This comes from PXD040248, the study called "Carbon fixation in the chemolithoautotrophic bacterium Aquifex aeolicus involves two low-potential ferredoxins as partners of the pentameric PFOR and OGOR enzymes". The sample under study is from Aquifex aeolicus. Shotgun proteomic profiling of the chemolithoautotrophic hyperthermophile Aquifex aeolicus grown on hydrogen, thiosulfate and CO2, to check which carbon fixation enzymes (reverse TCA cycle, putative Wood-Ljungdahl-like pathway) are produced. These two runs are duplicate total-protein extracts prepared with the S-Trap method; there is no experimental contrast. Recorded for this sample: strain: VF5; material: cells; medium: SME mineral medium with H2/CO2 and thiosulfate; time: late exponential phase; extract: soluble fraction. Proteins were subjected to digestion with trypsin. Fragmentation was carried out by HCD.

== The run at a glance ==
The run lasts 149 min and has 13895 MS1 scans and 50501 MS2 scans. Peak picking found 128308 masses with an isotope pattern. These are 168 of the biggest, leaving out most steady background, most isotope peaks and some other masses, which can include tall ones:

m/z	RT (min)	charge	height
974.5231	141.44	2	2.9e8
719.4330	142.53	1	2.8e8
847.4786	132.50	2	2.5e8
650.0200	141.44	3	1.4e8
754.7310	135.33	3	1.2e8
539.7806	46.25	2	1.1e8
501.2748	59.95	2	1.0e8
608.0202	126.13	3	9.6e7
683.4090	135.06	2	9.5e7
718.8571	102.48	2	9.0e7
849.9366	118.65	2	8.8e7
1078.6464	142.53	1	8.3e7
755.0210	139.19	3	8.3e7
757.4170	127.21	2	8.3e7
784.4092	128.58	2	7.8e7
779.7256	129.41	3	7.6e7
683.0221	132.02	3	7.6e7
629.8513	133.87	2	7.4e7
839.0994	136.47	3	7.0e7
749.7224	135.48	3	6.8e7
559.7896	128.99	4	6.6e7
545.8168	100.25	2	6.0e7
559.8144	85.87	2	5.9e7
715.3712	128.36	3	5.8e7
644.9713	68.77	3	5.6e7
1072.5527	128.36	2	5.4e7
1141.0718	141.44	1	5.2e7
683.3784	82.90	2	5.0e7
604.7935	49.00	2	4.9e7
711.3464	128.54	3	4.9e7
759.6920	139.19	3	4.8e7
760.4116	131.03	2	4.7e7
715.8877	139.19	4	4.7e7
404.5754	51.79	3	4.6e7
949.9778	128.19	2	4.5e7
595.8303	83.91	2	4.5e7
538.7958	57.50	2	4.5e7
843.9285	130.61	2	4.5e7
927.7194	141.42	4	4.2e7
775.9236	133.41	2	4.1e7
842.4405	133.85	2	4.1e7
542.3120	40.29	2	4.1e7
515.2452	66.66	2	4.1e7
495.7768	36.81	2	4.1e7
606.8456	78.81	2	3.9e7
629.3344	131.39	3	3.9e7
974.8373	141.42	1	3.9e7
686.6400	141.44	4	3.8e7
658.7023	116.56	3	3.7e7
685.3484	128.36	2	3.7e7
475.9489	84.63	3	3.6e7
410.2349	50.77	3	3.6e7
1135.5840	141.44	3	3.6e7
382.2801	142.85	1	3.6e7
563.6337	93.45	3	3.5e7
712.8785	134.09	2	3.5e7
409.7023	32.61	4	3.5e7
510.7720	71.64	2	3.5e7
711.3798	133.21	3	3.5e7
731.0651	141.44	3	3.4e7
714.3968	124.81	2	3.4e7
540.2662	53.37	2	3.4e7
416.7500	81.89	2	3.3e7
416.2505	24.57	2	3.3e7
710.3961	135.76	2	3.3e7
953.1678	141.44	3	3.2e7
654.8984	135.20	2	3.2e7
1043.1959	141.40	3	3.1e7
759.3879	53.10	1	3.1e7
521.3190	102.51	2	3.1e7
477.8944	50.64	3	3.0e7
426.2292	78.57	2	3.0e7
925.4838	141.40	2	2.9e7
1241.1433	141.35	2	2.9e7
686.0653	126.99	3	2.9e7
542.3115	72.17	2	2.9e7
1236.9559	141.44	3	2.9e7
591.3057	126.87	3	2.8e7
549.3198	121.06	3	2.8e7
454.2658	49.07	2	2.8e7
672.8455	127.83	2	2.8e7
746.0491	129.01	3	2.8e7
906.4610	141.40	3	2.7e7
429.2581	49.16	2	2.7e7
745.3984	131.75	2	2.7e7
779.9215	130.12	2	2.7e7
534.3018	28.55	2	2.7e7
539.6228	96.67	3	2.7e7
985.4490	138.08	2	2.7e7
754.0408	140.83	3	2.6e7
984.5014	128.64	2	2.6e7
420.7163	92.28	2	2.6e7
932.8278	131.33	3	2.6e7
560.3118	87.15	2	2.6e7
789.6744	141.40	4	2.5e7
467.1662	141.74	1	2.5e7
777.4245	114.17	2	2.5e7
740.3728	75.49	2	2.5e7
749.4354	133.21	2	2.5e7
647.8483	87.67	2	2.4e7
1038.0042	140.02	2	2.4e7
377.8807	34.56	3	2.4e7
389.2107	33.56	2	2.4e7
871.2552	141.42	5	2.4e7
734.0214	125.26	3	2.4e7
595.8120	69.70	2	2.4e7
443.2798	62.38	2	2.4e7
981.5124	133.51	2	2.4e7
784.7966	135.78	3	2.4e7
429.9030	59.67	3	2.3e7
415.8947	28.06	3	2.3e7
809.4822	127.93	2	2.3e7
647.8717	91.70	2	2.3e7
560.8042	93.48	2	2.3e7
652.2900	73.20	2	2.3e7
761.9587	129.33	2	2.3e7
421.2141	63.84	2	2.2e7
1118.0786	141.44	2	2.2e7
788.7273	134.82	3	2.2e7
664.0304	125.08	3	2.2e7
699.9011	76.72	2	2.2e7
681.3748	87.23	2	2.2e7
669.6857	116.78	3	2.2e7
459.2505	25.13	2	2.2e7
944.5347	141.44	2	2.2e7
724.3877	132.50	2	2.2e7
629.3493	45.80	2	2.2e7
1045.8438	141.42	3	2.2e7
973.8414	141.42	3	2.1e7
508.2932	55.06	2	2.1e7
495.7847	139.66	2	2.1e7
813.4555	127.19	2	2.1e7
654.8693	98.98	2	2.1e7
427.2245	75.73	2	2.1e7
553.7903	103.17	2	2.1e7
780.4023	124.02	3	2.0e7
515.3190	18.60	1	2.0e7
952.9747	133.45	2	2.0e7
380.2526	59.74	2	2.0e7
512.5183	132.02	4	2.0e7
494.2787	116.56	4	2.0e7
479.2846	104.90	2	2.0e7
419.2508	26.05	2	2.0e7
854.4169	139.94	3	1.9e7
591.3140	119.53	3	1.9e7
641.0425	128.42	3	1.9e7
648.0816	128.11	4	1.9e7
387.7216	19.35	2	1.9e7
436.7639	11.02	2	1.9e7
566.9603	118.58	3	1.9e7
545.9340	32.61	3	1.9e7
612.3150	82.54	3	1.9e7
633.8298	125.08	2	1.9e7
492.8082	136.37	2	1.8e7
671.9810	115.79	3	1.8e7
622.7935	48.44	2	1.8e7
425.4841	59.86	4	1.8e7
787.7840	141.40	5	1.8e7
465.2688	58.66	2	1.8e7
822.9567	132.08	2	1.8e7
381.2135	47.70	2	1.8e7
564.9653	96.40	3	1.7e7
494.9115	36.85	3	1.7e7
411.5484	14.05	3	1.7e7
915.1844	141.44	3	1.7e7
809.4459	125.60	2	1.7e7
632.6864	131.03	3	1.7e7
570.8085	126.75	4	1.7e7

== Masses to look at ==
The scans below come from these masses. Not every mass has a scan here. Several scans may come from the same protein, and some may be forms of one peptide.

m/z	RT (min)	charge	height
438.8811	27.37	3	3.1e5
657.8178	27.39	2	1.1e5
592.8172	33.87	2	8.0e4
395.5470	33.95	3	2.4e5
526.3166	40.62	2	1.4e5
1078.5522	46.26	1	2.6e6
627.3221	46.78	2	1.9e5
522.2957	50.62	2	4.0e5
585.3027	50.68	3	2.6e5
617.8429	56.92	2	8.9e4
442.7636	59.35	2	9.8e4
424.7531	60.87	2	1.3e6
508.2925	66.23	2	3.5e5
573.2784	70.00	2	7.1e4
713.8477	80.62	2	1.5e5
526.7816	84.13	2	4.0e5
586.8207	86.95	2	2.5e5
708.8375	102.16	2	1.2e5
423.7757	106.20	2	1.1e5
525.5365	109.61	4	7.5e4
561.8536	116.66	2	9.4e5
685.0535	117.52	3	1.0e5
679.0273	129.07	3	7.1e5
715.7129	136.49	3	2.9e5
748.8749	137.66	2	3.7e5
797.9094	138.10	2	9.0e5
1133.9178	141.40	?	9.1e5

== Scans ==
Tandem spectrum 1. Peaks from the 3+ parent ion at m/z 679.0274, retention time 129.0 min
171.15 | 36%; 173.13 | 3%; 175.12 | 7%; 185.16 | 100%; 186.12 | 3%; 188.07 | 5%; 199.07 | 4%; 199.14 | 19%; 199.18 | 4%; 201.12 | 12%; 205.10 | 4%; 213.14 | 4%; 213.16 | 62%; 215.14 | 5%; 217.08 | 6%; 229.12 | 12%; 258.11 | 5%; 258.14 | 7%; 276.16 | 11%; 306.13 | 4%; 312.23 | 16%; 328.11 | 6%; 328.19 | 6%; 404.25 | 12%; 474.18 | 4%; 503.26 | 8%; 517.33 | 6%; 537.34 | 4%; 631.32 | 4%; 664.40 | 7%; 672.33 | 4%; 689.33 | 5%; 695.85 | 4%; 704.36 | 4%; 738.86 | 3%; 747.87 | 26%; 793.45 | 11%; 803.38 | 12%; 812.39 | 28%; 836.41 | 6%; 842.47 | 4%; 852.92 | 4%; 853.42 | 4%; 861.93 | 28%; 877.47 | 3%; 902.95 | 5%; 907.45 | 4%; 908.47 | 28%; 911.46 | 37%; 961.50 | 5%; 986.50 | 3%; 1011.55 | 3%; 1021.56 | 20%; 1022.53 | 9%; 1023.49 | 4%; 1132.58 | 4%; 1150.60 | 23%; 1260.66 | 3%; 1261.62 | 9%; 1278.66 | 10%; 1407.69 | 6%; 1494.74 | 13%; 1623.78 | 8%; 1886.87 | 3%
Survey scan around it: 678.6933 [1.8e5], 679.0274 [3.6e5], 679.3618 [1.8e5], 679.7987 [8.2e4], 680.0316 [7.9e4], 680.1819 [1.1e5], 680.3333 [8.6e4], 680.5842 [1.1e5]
ID: LVVVESEQEIDEFLKEK as its M+1 isotope 0.99
Source protein: Primosomal protein N (aq_1761, O67640)
Matched peaks:
171.15: VV-CO internal
185.16: a2
199.07: ES-H2O internal
199.14: VV internal
201.12: VE-CO internal
213.16: b2
217.08: ES internal
229.12: VE internal
258.11: EQ internal
258.14: y2-H2O
276.16: y2
312.23: b3
328.19: VVE internal
404.25: y3
474.18: ESEQ internal
517.33: y4
631.32: y10-NH3^2+
664.40: y5
704.36: y11^2+
738.86: y12-H2O^2+
747.87: y12^2+
793.45: y6
803.38: y13-H2O^2+
812.39: y13^2+
852.92: y14-H2O^2+
853.42: y14-NH3^2+
861.93: y14^2+
902.95: y15-NH3^2+
908.47: y7
911.46: y15^2+
1021.56: y8
1132.58: y9-H2O
1150.60: y9
1260.66: y10-H2O
1261.62: y10-NH3
1278.66: y10
1407.69: y11
1494.74: y12
1623.78: y13

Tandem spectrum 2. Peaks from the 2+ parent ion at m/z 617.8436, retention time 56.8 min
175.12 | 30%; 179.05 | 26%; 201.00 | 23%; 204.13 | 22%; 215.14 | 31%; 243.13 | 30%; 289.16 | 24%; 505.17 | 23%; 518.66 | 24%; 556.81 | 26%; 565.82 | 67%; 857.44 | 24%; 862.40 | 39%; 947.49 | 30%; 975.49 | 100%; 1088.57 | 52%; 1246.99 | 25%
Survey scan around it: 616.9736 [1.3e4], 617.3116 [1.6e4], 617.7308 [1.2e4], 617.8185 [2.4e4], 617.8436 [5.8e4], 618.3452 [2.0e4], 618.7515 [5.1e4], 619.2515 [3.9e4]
ID: LEEYRGNLLK 0.80
Source protein: ATP-dependent protease subunit HslV (hslV, O67587), if the peptide is right
Matched peaks:
215.14: a2
243.13: b2
862.40: b7
947.49: a8
975.49: b8
1088.57: b9

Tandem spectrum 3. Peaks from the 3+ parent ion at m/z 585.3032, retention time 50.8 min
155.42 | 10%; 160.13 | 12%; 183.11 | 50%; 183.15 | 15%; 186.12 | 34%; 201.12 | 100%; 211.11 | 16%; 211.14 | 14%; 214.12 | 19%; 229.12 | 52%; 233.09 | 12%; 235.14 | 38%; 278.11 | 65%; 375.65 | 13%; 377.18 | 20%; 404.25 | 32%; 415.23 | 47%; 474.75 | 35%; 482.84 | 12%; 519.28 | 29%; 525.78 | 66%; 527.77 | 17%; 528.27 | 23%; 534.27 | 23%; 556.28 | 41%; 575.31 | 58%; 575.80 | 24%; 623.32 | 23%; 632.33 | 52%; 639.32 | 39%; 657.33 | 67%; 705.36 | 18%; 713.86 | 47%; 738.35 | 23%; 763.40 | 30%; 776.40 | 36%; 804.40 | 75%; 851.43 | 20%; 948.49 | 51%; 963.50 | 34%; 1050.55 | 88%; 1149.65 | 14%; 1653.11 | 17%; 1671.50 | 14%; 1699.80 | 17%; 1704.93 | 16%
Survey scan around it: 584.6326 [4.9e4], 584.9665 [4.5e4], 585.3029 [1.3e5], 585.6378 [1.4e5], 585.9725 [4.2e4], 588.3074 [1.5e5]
ID: EVVYNVSGGTTKN(+0.98)GTVK 0.98
Source protein: Cell division protein FtsA (ftsA, O66808)
Matched peaks:
186.12: NV-CO internal
201.12: a2
211.11: b2-H2O
214.12: NV internal
229.12: b2
278.11: YN internal
377.18: VYN internal
404.25: y4
519.28: y5
525.78: y11^2+
575.31: y12^2+
623.32: y13-H2O^2+
632.33: y13^2+
705.36: y14-NH3^2+
713.86: y14^2+
763.40: y15^2+
804.40: b16^2+
963.50: y10
1050.55: y11

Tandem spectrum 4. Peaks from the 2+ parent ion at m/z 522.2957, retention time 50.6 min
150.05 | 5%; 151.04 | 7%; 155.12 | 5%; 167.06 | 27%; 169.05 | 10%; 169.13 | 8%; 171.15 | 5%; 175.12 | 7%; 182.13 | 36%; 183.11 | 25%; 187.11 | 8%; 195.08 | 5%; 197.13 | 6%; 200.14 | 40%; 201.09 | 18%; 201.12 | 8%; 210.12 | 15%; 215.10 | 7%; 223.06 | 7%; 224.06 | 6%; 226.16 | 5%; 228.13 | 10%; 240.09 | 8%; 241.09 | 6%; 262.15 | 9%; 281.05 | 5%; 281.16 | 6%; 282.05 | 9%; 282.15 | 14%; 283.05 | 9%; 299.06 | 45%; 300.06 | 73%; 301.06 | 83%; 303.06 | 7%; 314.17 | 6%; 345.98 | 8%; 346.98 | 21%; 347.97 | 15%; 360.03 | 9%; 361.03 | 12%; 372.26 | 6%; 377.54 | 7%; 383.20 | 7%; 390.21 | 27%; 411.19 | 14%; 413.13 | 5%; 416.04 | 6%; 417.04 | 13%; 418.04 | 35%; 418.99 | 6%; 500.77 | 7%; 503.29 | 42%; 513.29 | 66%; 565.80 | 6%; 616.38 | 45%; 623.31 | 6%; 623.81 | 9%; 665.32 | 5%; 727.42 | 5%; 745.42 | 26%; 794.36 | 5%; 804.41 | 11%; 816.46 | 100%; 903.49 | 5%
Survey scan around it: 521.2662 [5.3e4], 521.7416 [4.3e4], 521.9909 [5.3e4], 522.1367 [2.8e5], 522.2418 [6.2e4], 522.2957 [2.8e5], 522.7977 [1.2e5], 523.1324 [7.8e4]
ID: QVAEIIQSR 0.99
Source protein: Cell division protein FtsA (ftsA, O66808)
Matched peaks:
175.12: y1
200.14: a2
210.12: b2-H2O
228.13: b2
262.15: y2
281.16: b3-H2O
282.15: b3-NH3
314.17: AEI internal
390.21: y3
411.19: b4-NH3
503.29: y4
513.29: parent-H2O^2+
616.38: y5
727.42: y6-H2O
745.42: y6
816.46: y7

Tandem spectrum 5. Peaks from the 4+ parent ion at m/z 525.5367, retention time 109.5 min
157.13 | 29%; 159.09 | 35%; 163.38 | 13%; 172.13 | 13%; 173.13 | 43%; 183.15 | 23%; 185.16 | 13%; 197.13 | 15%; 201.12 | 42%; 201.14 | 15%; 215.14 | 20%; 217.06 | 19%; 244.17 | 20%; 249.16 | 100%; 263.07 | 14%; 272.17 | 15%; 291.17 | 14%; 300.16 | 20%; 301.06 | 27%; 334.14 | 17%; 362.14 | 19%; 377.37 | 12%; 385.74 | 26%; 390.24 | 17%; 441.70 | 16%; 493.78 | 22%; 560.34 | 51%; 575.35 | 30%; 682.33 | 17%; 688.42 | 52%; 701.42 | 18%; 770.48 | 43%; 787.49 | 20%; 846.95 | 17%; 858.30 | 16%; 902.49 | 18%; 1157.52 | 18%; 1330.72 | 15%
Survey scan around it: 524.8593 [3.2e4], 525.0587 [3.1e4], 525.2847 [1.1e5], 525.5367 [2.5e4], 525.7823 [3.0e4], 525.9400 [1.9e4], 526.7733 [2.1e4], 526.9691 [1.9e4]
ID: YILDDHTEVKNPLGLVGSK as its M+1 isotope 0.60
Source protein: Cell division protein FtsA (ftsA, O66808), if the peptide is right
Matched peaks:
249.16: a2
291.17: y3
385.74: y8^2+
390.24: b3
560.34: y6
770.48: y8
902.49: y17-H2O^2+

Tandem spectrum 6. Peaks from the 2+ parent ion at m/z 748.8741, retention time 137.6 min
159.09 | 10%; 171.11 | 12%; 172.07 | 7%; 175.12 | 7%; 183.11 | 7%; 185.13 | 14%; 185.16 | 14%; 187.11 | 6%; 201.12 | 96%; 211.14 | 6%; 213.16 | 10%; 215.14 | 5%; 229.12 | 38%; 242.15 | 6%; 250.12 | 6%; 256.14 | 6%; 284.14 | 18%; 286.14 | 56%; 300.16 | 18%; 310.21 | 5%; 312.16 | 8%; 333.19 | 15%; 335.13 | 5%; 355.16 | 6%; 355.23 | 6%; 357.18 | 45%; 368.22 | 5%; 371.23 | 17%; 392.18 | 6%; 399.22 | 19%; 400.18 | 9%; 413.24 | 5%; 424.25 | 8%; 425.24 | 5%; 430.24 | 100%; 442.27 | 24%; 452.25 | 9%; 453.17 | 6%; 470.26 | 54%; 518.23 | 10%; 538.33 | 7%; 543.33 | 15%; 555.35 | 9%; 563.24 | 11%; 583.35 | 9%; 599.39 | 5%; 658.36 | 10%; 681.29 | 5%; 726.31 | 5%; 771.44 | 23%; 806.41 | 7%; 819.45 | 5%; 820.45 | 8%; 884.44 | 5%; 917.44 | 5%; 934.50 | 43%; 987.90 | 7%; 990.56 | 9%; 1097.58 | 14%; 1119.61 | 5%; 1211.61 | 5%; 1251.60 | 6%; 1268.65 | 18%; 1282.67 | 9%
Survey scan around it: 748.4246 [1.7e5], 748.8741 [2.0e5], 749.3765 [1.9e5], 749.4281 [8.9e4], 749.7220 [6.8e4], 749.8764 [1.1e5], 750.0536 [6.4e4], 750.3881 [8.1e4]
ID: DLGNYYLDIPWK 0.99
Source protein: Primosomal protein N (aq_1761, O67640)
Matched peaks:
159.09: immonium W
171.11: LG internal
172.07: GN internal
201.12: a2
211.14: IP internal
229.12: b2
256.14: PW-CO internal
284.14: PW internal
286.14: b3
333.19: y2
335.13: GNY internal
392.18: YLD internal
400.18: b4
430.24: y3
543.33: y4
563.24: b5
658.36: y5
726.31: b6
771.44: y6
934.50: y7
1097.58: y8
1211.61: y9
1251.60: y10-NH3
1268.65: y10

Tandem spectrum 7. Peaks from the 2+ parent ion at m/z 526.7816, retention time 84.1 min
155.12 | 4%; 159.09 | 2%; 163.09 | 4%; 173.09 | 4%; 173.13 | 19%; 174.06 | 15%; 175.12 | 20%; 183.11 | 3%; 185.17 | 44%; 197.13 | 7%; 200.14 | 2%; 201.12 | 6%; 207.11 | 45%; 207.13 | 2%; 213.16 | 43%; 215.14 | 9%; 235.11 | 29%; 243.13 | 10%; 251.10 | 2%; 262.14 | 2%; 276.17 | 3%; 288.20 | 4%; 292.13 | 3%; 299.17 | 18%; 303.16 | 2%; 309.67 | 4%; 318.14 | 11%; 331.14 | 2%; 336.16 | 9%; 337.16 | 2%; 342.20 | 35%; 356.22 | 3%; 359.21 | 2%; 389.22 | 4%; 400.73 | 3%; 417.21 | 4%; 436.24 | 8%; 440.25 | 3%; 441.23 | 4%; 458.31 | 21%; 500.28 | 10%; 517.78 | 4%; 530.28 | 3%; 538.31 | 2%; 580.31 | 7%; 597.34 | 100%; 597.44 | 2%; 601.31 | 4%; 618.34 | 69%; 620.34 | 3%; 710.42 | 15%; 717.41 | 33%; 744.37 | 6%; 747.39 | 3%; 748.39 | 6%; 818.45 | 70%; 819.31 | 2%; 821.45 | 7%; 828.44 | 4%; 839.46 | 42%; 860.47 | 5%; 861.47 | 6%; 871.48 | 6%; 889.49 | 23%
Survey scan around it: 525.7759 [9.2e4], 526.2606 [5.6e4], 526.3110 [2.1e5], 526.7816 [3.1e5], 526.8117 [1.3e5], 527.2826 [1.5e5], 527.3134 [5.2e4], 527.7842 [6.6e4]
ID: YATVC(+57.02)GLLR 0.99
Source protein: Cell division protein FtsA (ftsA, O66808)
Matched peaks:
173.09: AT internal
173.13: TV-CO internal
175.12: y1
183.11: TV-H2O internal
201.12: TV internal
207.11: a2
235.11: b2
288.20: y2
309.67: y5^2+
318.14: b3-H2O
331.14: C(+57.02)GL internal
336.16: b3
359.21: y6^2+
400.73: y7-H2O^2+
417.21: b4-H2O
436.24: y8-H2O^2+
458.31: y4
517.78: parent-H2O^2+
601.31: y5-NH3
618.34: y5
717.41: y6
818.45: y7
871.48: y8-H2O
889.49: y8
Likely also present: VLEIPPVER (2+, m/z 526.31): b2 213.16, b3 342.20, y4 500.28, y5 597.34, y6 710.42, y7 839.46

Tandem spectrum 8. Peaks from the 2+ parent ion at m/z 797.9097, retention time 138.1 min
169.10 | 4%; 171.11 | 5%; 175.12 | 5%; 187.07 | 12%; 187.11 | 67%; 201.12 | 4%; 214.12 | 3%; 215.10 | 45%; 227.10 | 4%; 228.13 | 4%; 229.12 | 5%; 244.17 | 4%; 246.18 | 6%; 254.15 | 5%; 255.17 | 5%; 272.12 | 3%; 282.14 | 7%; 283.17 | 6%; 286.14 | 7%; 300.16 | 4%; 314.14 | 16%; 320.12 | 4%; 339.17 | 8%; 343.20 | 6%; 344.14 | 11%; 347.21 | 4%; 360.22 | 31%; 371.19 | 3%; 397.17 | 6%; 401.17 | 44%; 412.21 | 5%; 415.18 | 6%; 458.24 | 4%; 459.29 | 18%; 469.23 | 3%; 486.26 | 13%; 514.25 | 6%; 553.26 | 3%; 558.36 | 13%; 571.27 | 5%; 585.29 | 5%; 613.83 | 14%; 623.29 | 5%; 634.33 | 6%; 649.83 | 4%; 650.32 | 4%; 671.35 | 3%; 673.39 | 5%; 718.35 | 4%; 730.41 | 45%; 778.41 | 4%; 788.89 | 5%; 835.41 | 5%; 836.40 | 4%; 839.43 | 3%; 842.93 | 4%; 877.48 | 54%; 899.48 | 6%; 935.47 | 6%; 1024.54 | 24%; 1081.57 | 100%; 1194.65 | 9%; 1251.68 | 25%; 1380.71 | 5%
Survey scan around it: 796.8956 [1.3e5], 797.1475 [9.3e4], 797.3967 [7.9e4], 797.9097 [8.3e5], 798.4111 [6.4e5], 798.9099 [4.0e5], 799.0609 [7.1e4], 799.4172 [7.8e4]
ID: DVEGLGFFGDVVNVK 0.99
Source protein: Large ribosomal subunit protein bL9 (rplI, O67830)
Matched peaks:
171.11: GL internal
187.07: EG internal
187.11: a2
201.12: VE-CO internal
214.12: VN internal
215.10: b2
228.13: GLG internal
229.12: VE internal
246.18: y2
272.12: GDV internal
282.14: EGL-H2O internal
286.14: VEG internal
300.16: EGL internal
320.12: FGD internal
343.20: y3-NH3
344.14: b3
360.22: y3
371.19: GDVV internal
401.17: b4
459.29: y4
486.26: a5
514.25: b5
553.26: b6-H2O
558.36: y5
571.27: b6
673.39: y6
730.41: y7
788.89: parent-H2O^2+
877.48: y8
1024.54: y9
1081.57: y10
1194.65: y11
1251.68: y12
1380.71: y13

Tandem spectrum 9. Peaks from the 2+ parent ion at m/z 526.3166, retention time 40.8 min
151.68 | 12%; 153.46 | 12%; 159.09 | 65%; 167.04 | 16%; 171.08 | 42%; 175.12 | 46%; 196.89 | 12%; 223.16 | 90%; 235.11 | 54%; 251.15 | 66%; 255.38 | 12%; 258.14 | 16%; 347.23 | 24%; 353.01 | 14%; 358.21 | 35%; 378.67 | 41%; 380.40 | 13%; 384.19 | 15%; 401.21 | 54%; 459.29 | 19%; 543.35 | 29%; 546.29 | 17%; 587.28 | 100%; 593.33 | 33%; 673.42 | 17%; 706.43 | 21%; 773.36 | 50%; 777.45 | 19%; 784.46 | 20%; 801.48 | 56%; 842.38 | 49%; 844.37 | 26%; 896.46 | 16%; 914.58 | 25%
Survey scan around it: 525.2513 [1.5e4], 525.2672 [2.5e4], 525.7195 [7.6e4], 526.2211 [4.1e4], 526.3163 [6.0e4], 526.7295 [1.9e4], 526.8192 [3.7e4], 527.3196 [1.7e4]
ID: HIQTILAQK 0.99
Source protein: Large ribosomal subunit protein bL9 (rplI, O67830)
Matched peaks:
223.16: a2
251.15: b2
258.14: y2-NH3
459.29: y4
593.33: b5
673.42: y6
706.43: b6
777.45: b7
784.46: y7-NH3
801.48: y7
914.58: y8

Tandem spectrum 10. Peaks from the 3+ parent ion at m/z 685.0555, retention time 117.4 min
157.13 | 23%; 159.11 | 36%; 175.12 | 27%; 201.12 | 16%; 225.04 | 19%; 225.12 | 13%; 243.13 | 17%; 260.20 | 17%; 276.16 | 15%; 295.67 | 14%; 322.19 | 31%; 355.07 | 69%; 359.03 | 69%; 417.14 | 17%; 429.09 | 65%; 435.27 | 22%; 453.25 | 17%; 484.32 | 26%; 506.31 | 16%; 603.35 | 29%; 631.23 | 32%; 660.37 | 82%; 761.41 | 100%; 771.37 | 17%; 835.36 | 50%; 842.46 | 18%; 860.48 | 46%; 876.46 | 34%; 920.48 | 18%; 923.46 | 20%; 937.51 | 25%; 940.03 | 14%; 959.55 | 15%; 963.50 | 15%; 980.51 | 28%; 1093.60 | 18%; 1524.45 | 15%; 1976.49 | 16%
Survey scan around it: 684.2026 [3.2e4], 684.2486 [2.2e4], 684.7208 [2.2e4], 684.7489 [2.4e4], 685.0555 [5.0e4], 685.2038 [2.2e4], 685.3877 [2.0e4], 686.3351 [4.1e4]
ID: GVPLNQINSGIVVTGGTANLK as its M+1 isotope 0.90
Source protein: Cell division protein FtsA (ftsA, O66808)
Matched peaks:
260.20: y2
603.35: y6
660.37: y7
761.41: y8
860.48: y9
959.55: y10
980.51: b10
1093.60: b11

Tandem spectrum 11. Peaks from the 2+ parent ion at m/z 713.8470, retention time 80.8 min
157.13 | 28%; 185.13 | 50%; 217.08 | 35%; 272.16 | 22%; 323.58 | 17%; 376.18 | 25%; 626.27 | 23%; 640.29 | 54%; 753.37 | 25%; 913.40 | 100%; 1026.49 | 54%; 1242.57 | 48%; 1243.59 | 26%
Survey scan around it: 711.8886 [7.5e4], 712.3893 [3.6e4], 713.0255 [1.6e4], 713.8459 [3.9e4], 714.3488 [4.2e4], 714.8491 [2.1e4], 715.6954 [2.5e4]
ID: IASEIC(+57.02)IYTNDK 0.99
Source protein: ATP-dependent protease subunit HslV (hslV, O67587)
Matched peaks:
157.13: a2
185.13: b2
217.08: SE internal
272.16: b3
376.18: y3
640.29: y5
753.37: y6
913.40: y7
1026.49: y8
1242.57: y10

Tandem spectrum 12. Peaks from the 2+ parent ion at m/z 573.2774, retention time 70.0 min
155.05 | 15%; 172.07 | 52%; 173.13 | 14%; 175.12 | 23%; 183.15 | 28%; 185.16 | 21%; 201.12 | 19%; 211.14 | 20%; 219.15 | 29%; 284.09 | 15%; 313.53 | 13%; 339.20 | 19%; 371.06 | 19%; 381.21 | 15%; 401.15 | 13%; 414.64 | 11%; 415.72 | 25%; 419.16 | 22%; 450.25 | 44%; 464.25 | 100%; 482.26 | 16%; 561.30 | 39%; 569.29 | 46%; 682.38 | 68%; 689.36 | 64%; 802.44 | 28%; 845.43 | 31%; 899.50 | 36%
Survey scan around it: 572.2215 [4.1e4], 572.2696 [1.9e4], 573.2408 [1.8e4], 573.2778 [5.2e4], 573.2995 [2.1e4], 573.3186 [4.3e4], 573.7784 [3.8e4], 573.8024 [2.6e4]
ID: GNEYLSTSFK 0.99
Source protein: Primosomal protein N (aq_1761, O67640)
Matched peaks:
155.05: b2-NH3
172.07: b2
173.13: LS-CO internal
201.12: LS internal
284.09: b3-NH3
381.21: y3
464.25: y4-H2O
482.26: y4
569.29: y5
682.38: y6
845.43: y7

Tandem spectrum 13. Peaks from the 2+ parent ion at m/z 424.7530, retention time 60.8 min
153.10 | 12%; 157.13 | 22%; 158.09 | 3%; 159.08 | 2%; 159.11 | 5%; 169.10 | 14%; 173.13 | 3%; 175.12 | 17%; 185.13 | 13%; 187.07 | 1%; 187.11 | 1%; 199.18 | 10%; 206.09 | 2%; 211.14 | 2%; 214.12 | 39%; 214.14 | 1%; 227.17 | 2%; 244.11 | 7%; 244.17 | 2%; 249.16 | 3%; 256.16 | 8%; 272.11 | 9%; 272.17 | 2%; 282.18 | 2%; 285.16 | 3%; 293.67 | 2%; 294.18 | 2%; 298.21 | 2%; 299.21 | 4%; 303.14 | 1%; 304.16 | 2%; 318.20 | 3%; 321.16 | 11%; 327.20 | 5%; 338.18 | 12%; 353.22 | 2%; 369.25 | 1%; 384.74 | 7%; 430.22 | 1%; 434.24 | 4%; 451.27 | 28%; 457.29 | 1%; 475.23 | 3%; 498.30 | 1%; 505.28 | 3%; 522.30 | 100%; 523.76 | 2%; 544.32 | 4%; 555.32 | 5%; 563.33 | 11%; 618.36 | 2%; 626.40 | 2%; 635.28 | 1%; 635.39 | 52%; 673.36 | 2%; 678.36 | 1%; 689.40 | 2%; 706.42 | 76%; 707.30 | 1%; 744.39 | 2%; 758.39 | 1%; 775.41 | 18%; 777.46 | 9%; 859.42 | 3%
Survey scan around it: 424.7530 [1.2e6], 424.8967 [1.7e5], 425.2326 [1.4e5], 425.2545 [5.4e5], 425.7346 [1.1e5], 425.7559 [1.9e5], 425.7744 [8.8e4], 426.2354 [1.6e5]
ID: AAALALYR 0.99
Source protein: ATP-dependent protease subunit HslV (hslV, O67587)
Matched peaks:
157.13: AL-CO internal
158.09: y1-NH3
175.12: y1
185.13: AL internal
214.12: b3
256.16: AAL internal
298.21: LAL internal
299.21: a4
318.20: y5^2+
321.16: y2-NH3
327.20: b4
338.18: y2
369.25: ALAL internal
434.24: y3-NH3
451.27: y3
505.28: y4-NH3
522.30: y4
618.36: y5-NH3
635.39: y5
689.40: y6-NH3
706.42: y6
777.46: y7
Likely also present: VRIEGVSVDAESGKPR (4+, m/z 425.48): y2 272.17, y4 457.29, y5 544.32, b5 555.32, y6 673.36, y8 859.42

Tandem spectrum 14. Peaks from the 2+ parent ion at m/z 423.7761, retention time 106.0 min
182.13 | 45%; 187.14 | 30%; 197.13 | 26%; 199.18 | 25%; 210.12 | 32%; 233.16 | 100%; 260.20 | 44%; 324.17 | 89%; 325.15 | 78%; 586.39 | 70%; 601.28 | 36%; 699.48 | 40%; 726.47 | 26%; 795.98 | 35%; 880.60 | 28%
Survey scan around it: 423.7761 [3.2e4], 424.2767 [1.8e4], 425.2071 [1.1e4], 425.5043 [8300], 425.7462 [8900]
ID: FLNLVLK 0.80
Source protein: Primosomal protein N (aq_1761, O67640), if the peptide is right
Matched peaks:
233.16: a2
260.20: y2
586.39: y5
699.48: y6

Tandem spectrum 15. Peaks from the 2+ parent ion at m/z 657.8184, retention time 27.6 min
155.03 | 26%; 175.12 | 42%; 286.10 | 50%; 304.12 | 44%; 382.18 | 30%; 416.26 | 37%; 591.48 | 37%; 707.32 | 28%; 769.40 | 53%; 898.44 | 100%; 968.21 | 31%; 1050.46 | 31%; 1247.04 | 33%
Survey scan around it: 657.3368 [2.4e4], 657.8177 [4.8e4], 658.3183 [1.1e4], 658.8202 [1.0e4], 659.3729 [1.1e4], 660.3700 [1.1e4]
ID: SSEIEESHIQR 0.99
Source protein: Cell division protein FtsA (ftsA, O66808)
Matched peaks:
175.12: y1
286.10: b3-H2O
304.12: b3
416.26: y3
769.40: y6
898.44: y7

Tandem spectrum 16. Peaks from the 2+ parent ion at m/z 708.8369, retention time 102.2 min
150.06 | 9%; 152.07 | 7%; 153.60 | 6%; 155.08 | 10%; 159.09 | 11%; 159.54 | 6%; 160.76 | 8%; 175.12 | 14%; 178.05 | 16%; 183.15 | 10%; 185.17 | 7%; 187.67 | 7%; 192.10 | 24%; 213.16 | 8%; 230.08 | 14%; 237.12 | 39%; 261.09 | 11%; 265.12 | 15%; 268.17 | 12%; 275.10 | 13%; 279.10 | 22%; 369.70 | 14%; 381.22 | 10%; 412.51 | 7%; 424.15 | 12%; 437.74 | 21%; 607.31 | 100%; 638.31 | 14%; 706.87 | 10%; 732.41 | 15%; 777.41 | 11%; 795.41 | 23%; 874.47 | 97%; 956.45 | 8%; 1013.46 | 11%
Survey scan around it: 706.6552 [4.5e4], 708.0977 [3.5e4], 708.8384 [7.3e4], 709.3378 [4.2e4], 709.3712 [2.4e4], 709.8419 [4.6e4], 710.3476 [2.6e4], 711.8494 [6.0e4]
ID: no reliable match

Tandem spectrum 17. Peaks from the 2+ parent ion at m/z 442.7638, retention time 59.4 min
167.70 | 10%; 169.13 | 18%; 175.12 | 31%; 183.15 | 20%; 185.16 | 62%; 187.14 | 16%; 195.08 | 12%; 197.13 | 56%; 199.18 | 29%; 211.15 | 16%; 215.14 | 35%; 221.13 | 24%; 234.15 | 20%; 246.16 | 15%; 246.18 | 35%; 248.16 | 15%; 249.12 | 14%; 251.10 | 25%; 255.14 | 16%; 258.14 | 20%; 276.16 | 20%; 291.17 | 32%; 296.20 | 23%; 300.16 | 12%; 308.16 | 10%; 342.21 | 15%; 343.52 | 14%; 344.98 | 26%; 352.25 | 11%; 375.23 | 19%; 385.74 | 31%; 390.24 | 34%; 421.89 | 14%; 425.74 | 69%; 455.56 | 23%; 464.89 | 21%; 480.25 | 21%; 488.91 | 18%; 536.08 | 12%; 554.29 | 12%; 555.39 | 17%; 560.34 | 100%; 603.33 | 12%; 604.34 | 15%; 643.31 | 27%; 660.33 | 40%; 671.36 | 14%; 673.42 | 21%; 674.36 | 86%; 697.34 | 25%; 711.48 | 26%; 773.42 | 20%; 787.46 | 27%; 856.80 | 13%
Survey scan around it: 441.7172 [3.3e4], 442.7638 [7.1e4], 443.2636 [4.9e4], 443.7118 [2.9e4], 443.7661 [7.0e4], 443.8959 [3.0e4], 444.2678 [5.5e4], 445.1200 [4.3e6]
ID: NPLGLVGSK 0.99
Source protein: Cell division protein FtsA (ftsA, O66808)
Matched peaks:
195.08: b2-NH3
234.15: y2
291.17: y3
308.16: b3-NH3
385.74: y8^2+
390.24: y4
560.34: y6
673.42: y7

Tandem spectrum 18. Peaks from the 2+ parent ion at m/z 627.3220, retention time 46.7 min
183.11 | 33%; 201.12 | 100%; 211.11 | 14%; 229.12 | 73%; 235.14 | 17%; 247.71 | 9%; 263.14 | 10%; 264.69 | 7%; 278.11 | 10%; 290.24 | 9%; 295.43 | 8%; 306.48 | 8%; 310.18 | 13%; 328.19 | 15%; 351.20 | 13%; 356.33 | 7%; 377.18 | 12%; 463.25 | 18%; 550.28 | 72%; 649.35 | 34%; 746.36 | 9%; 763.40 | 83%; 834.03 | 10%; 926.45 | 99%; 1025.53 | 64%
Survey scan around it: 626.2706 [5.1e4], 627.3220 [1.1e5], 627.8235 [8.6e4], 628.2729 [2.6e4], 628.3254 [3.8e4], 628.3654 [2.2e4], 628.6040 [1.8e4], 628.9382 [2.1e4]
Against scan 3, this peptide measures about 500.26 Da lighter. Recurring here: scan 3's b2. Shifted by that mass: that scan's y10 to 463.25 (y5 here), y11 to 550.28 (y6 here).
ID: EVVYNVSGGTTK 0.99
Source protein: Cell division protein FtsA (ftsA, O66808)
Matched peaks:
201.12: a2
211.11: b2-H2O
229.12: b2
235.14: VY-CO internal
263.14: VY internal
278.11: YN internal
310.18: b3-H2O
328.19: b3
377.18: VYN internal
463.25: y5
550.28: y6
649.35: y7
746.36: y8-NH3
763.40: y8
926.45: y9
1025.53: y10

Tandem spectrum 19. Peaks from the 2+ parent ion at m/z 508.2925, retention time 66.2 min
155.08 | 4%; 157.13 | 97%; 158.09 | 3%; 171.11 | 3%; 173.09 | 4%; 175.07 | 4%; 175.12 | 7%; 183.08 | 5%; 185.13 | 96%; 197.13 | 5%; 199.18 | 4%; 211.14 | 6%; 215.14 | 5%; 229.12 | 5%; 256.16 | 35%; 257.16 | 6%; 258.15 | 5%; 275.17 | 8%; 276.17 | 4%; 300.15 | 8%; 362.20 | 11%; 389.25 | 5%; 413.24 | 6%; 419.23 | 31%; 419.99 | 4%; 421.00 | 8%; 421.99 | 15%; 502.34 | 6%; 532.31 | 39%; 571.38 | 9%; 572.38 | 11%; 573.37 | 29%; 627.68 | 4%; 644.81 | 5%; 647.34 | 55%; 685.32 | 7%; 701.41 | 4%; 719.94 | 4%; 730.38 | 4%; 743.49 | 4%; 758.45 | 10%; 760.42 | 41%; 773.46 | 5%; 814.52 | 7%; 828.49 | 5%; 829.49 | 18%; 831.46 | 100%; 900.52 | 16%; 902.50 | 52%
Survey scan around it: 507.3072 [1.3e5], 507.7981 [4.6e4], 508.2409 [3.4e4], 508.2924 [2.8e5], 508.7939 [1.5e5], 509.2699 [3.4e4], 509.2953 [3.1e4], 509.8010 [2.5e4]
ID: LAALDIGSQK 0.99
Source protein: Cell division protein FtsA (ftsA, O66808)
Matched peaks:
157.13: a2
171.11: IG internal
185.13: b2
229.12: LD internal
256.16: b3
257.16: y2-H2O
258.15: y2-NH3
275.17: y2
300.15: ALD internal
362.20: y3
413.24: ALDI internal
419.23: y4
532.31: y5
647.34: y6
760.42: y7
831.46: y8
902.50: y9

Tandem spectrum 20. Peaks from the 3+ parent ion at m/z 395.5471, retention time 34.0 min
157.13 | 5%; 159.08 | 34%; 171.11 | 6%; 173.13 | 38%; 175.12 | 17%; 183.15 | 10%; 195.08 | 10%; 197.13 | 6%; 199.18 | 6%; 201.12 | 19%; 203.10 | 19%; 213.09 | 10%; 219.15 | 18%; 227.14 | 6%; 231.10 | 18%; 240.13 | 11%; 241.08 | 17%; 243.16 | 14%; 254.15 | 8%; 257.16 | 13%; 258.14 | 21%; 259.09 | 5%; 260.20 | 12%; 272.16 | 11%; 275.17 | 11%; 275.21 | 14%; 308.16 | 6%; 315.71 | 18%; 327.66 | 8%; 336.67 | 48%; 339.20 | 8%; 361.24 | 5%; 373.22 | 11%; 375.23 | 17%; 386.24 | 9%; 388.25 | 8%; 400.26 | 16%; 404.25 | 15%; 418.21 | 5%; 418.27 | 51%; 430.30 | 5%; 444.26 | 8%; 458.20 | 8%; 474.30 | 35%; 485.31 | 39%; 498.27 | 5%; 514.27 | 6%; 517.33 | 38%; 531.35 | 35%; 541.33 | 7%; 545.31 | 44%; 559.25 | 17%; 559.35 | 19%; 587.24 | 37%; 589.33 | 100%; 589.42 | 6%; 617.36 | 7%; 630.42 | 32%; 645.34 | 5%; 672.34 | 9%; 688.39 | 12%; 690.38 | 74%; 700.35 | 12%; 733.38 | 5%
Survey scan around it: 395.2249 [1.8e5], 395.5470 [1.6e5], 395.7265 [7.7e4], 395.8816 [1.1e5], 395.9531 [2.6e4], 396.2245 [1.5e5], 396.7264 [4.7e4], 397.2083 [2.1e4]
ID: GEDREIPIQK 0.90
Source protein: Cell division protein FtsA (ftsA, O66808)
Matched peaks:
159.08: a2
243.16: y4^2+
257.16: y2-H2O
258.14: y2-NH3
275.17: y2
388.25: y3
458.20: b4
485.31: y4
559.25: a5
587.24: b5
Likely also present: VTDVSLR (2+, m/z 395.23): y1 175.12, b2 201.12, y3 375.23, y4 474.30, y5 589.33, y6 690.38

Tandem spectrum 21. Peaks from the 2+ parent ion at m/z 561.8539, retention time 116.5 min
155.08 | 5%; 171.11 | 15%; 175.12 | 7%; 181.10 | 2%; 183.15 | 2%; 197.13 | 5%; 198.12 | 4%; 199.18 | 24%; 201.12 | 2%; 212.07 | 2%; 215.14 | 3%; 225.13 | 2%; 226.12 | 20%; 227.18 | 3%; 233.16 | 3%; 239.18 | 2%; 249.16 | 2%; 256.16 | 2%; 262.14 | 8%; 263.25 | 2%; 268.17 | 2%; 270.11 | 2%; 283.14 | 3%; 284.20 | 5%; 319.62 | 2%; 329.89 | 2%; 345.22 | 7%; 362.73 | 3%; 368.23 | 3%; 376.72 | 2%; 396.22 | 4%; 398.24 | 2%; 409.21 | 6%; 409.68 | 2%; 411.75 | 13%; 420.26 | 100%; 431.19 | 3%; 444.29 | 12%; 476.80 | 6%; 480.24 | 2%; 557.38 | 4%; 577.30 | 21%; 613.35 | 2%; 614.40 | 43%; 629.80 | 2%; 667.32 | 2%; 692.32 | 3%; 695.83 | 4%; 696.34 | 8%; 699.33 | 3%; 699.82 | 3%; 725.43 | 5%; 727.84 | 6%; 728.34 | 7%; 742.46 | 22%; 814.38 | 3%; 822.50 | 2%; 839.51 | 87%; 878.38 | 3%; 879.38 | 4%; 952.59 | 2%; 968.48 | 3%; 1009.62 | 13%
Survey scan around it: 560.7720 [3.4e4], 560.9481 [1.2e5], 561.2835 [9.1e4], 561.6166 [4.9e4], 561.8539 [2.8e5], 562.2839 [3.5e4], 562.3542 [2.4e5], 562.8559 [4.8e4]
ID: IGLPQGIVGLR 0.99
Source protein: Cell division protein FtsA (ftsA, O66808)
Matched peaks:
171.11: b2
175.12: y1
198.12: PQ-CO internal
226.12: PQ internal
268.17: GLP internal
283.14: PQG internal
284.20: b3
345.22: y3
396.22: GLPQ internal
398.24: QGIV internal
411.75: y8-NH3^2+
420.26: y8^2+
444.29: y4
476.80: y9^2+
557.38: y5
614.40: y6
725.43: y7-NH3
742.46: y7
839.51: y8
952.59: y9
1009.62: y10

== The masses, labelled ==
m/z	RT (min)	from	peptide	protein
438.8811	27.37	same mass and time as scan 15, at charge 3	SSEIEESHIQR	ftsA
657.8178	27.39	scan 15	SSEIEESHIQR	ftsA
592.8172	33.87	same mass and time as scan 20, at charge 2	GEDREIPIQK	ftsA
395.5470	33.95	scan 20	GEDREIPIQK	ftsA
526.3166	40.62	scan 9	HIQTILAQK	rplI
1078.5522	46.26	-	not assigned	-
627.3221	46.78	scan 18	EVVYNVSGGTTK	ftsA
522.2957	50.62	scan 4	QVAEIIQSR	ftsA
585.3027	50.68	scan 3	EVVYNVSGGTTKN(+0.98)GTVK	ftsA
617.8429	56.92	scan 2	LEEYRGNLLK (uncertain)	hslV, if the peptide is right
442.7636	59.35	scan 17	NPLGLVGSK	ftsA
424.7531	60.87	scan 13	AAALALYR	hslV
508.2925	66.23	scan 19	LAALDIGSQK	ftsA
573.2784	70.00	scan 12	GNEYLSTSFK	Primosomal protein N (O67640)
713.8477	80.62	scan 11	IASEIC(+57.02)IYTNDK	hslV
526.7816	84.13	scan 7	YATVC(+57.02)GLLR	ftsA
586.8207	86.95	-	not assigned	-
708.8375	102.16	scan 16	not assigned	-
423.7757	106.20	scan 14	FLNLVLK (uncertain)	Primosomal protein N (O67640), if the peptide is right
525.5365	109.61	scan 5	YILDDHTEVKNPLGLVGSK as its M+1 isotope (uncertain)	ftsA, if the peptide is right
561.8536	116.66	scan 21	IGLPQGIVGLR	ftsA
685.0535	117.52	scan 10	GVPLNQINSGIVVTGGTANLK as its M+1 isotope	ftsA
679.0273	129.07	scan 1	LVVVESEQEIDEFLKEK as its M+1 isotope	Primosomal protein N (O67640)
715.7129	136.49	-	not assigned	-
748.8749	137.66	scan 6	DLGNYYLDIPWK	Primosomal protein N (O67640)
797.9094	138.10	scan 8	DVEGLGFFGDVVNVK	rplI
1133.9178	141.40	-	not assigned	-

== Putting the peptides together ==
- Scans 1, 6 and 12: 3 peptides of Primosomal protein N (aq_1761, O67640). These scans cover residues 75-86, 252-261 and 617-633 of its 678 residues. Scan 14 may belong here too.
- Scans 3, 4, 7, 10, 15, 17, 18, 19, 20 and 21: 10 peptides of Cell division protein FtsA (ftsA, O66808). These scans cover residues 4-13, 72-88, 102-112, 146-154, 282-291, 293-301, 317-337, 353-363 and 371-379 of its 416 residues. Scan 5 may belong here too.
- Scans 8 and 9: 2 peptides of Large ribosomal subunit protein bL9 (rplI, O67830). These scans cover residues 8-22 and 46-54 of its 149 residues.
- Scans 11 and 13: 2 peptides of ATP-dependent protease subunit HslV (hslV, O67587). These scans cover residues 136-143 and 159-170 of its 176 residues. Scan 2 may belong here too.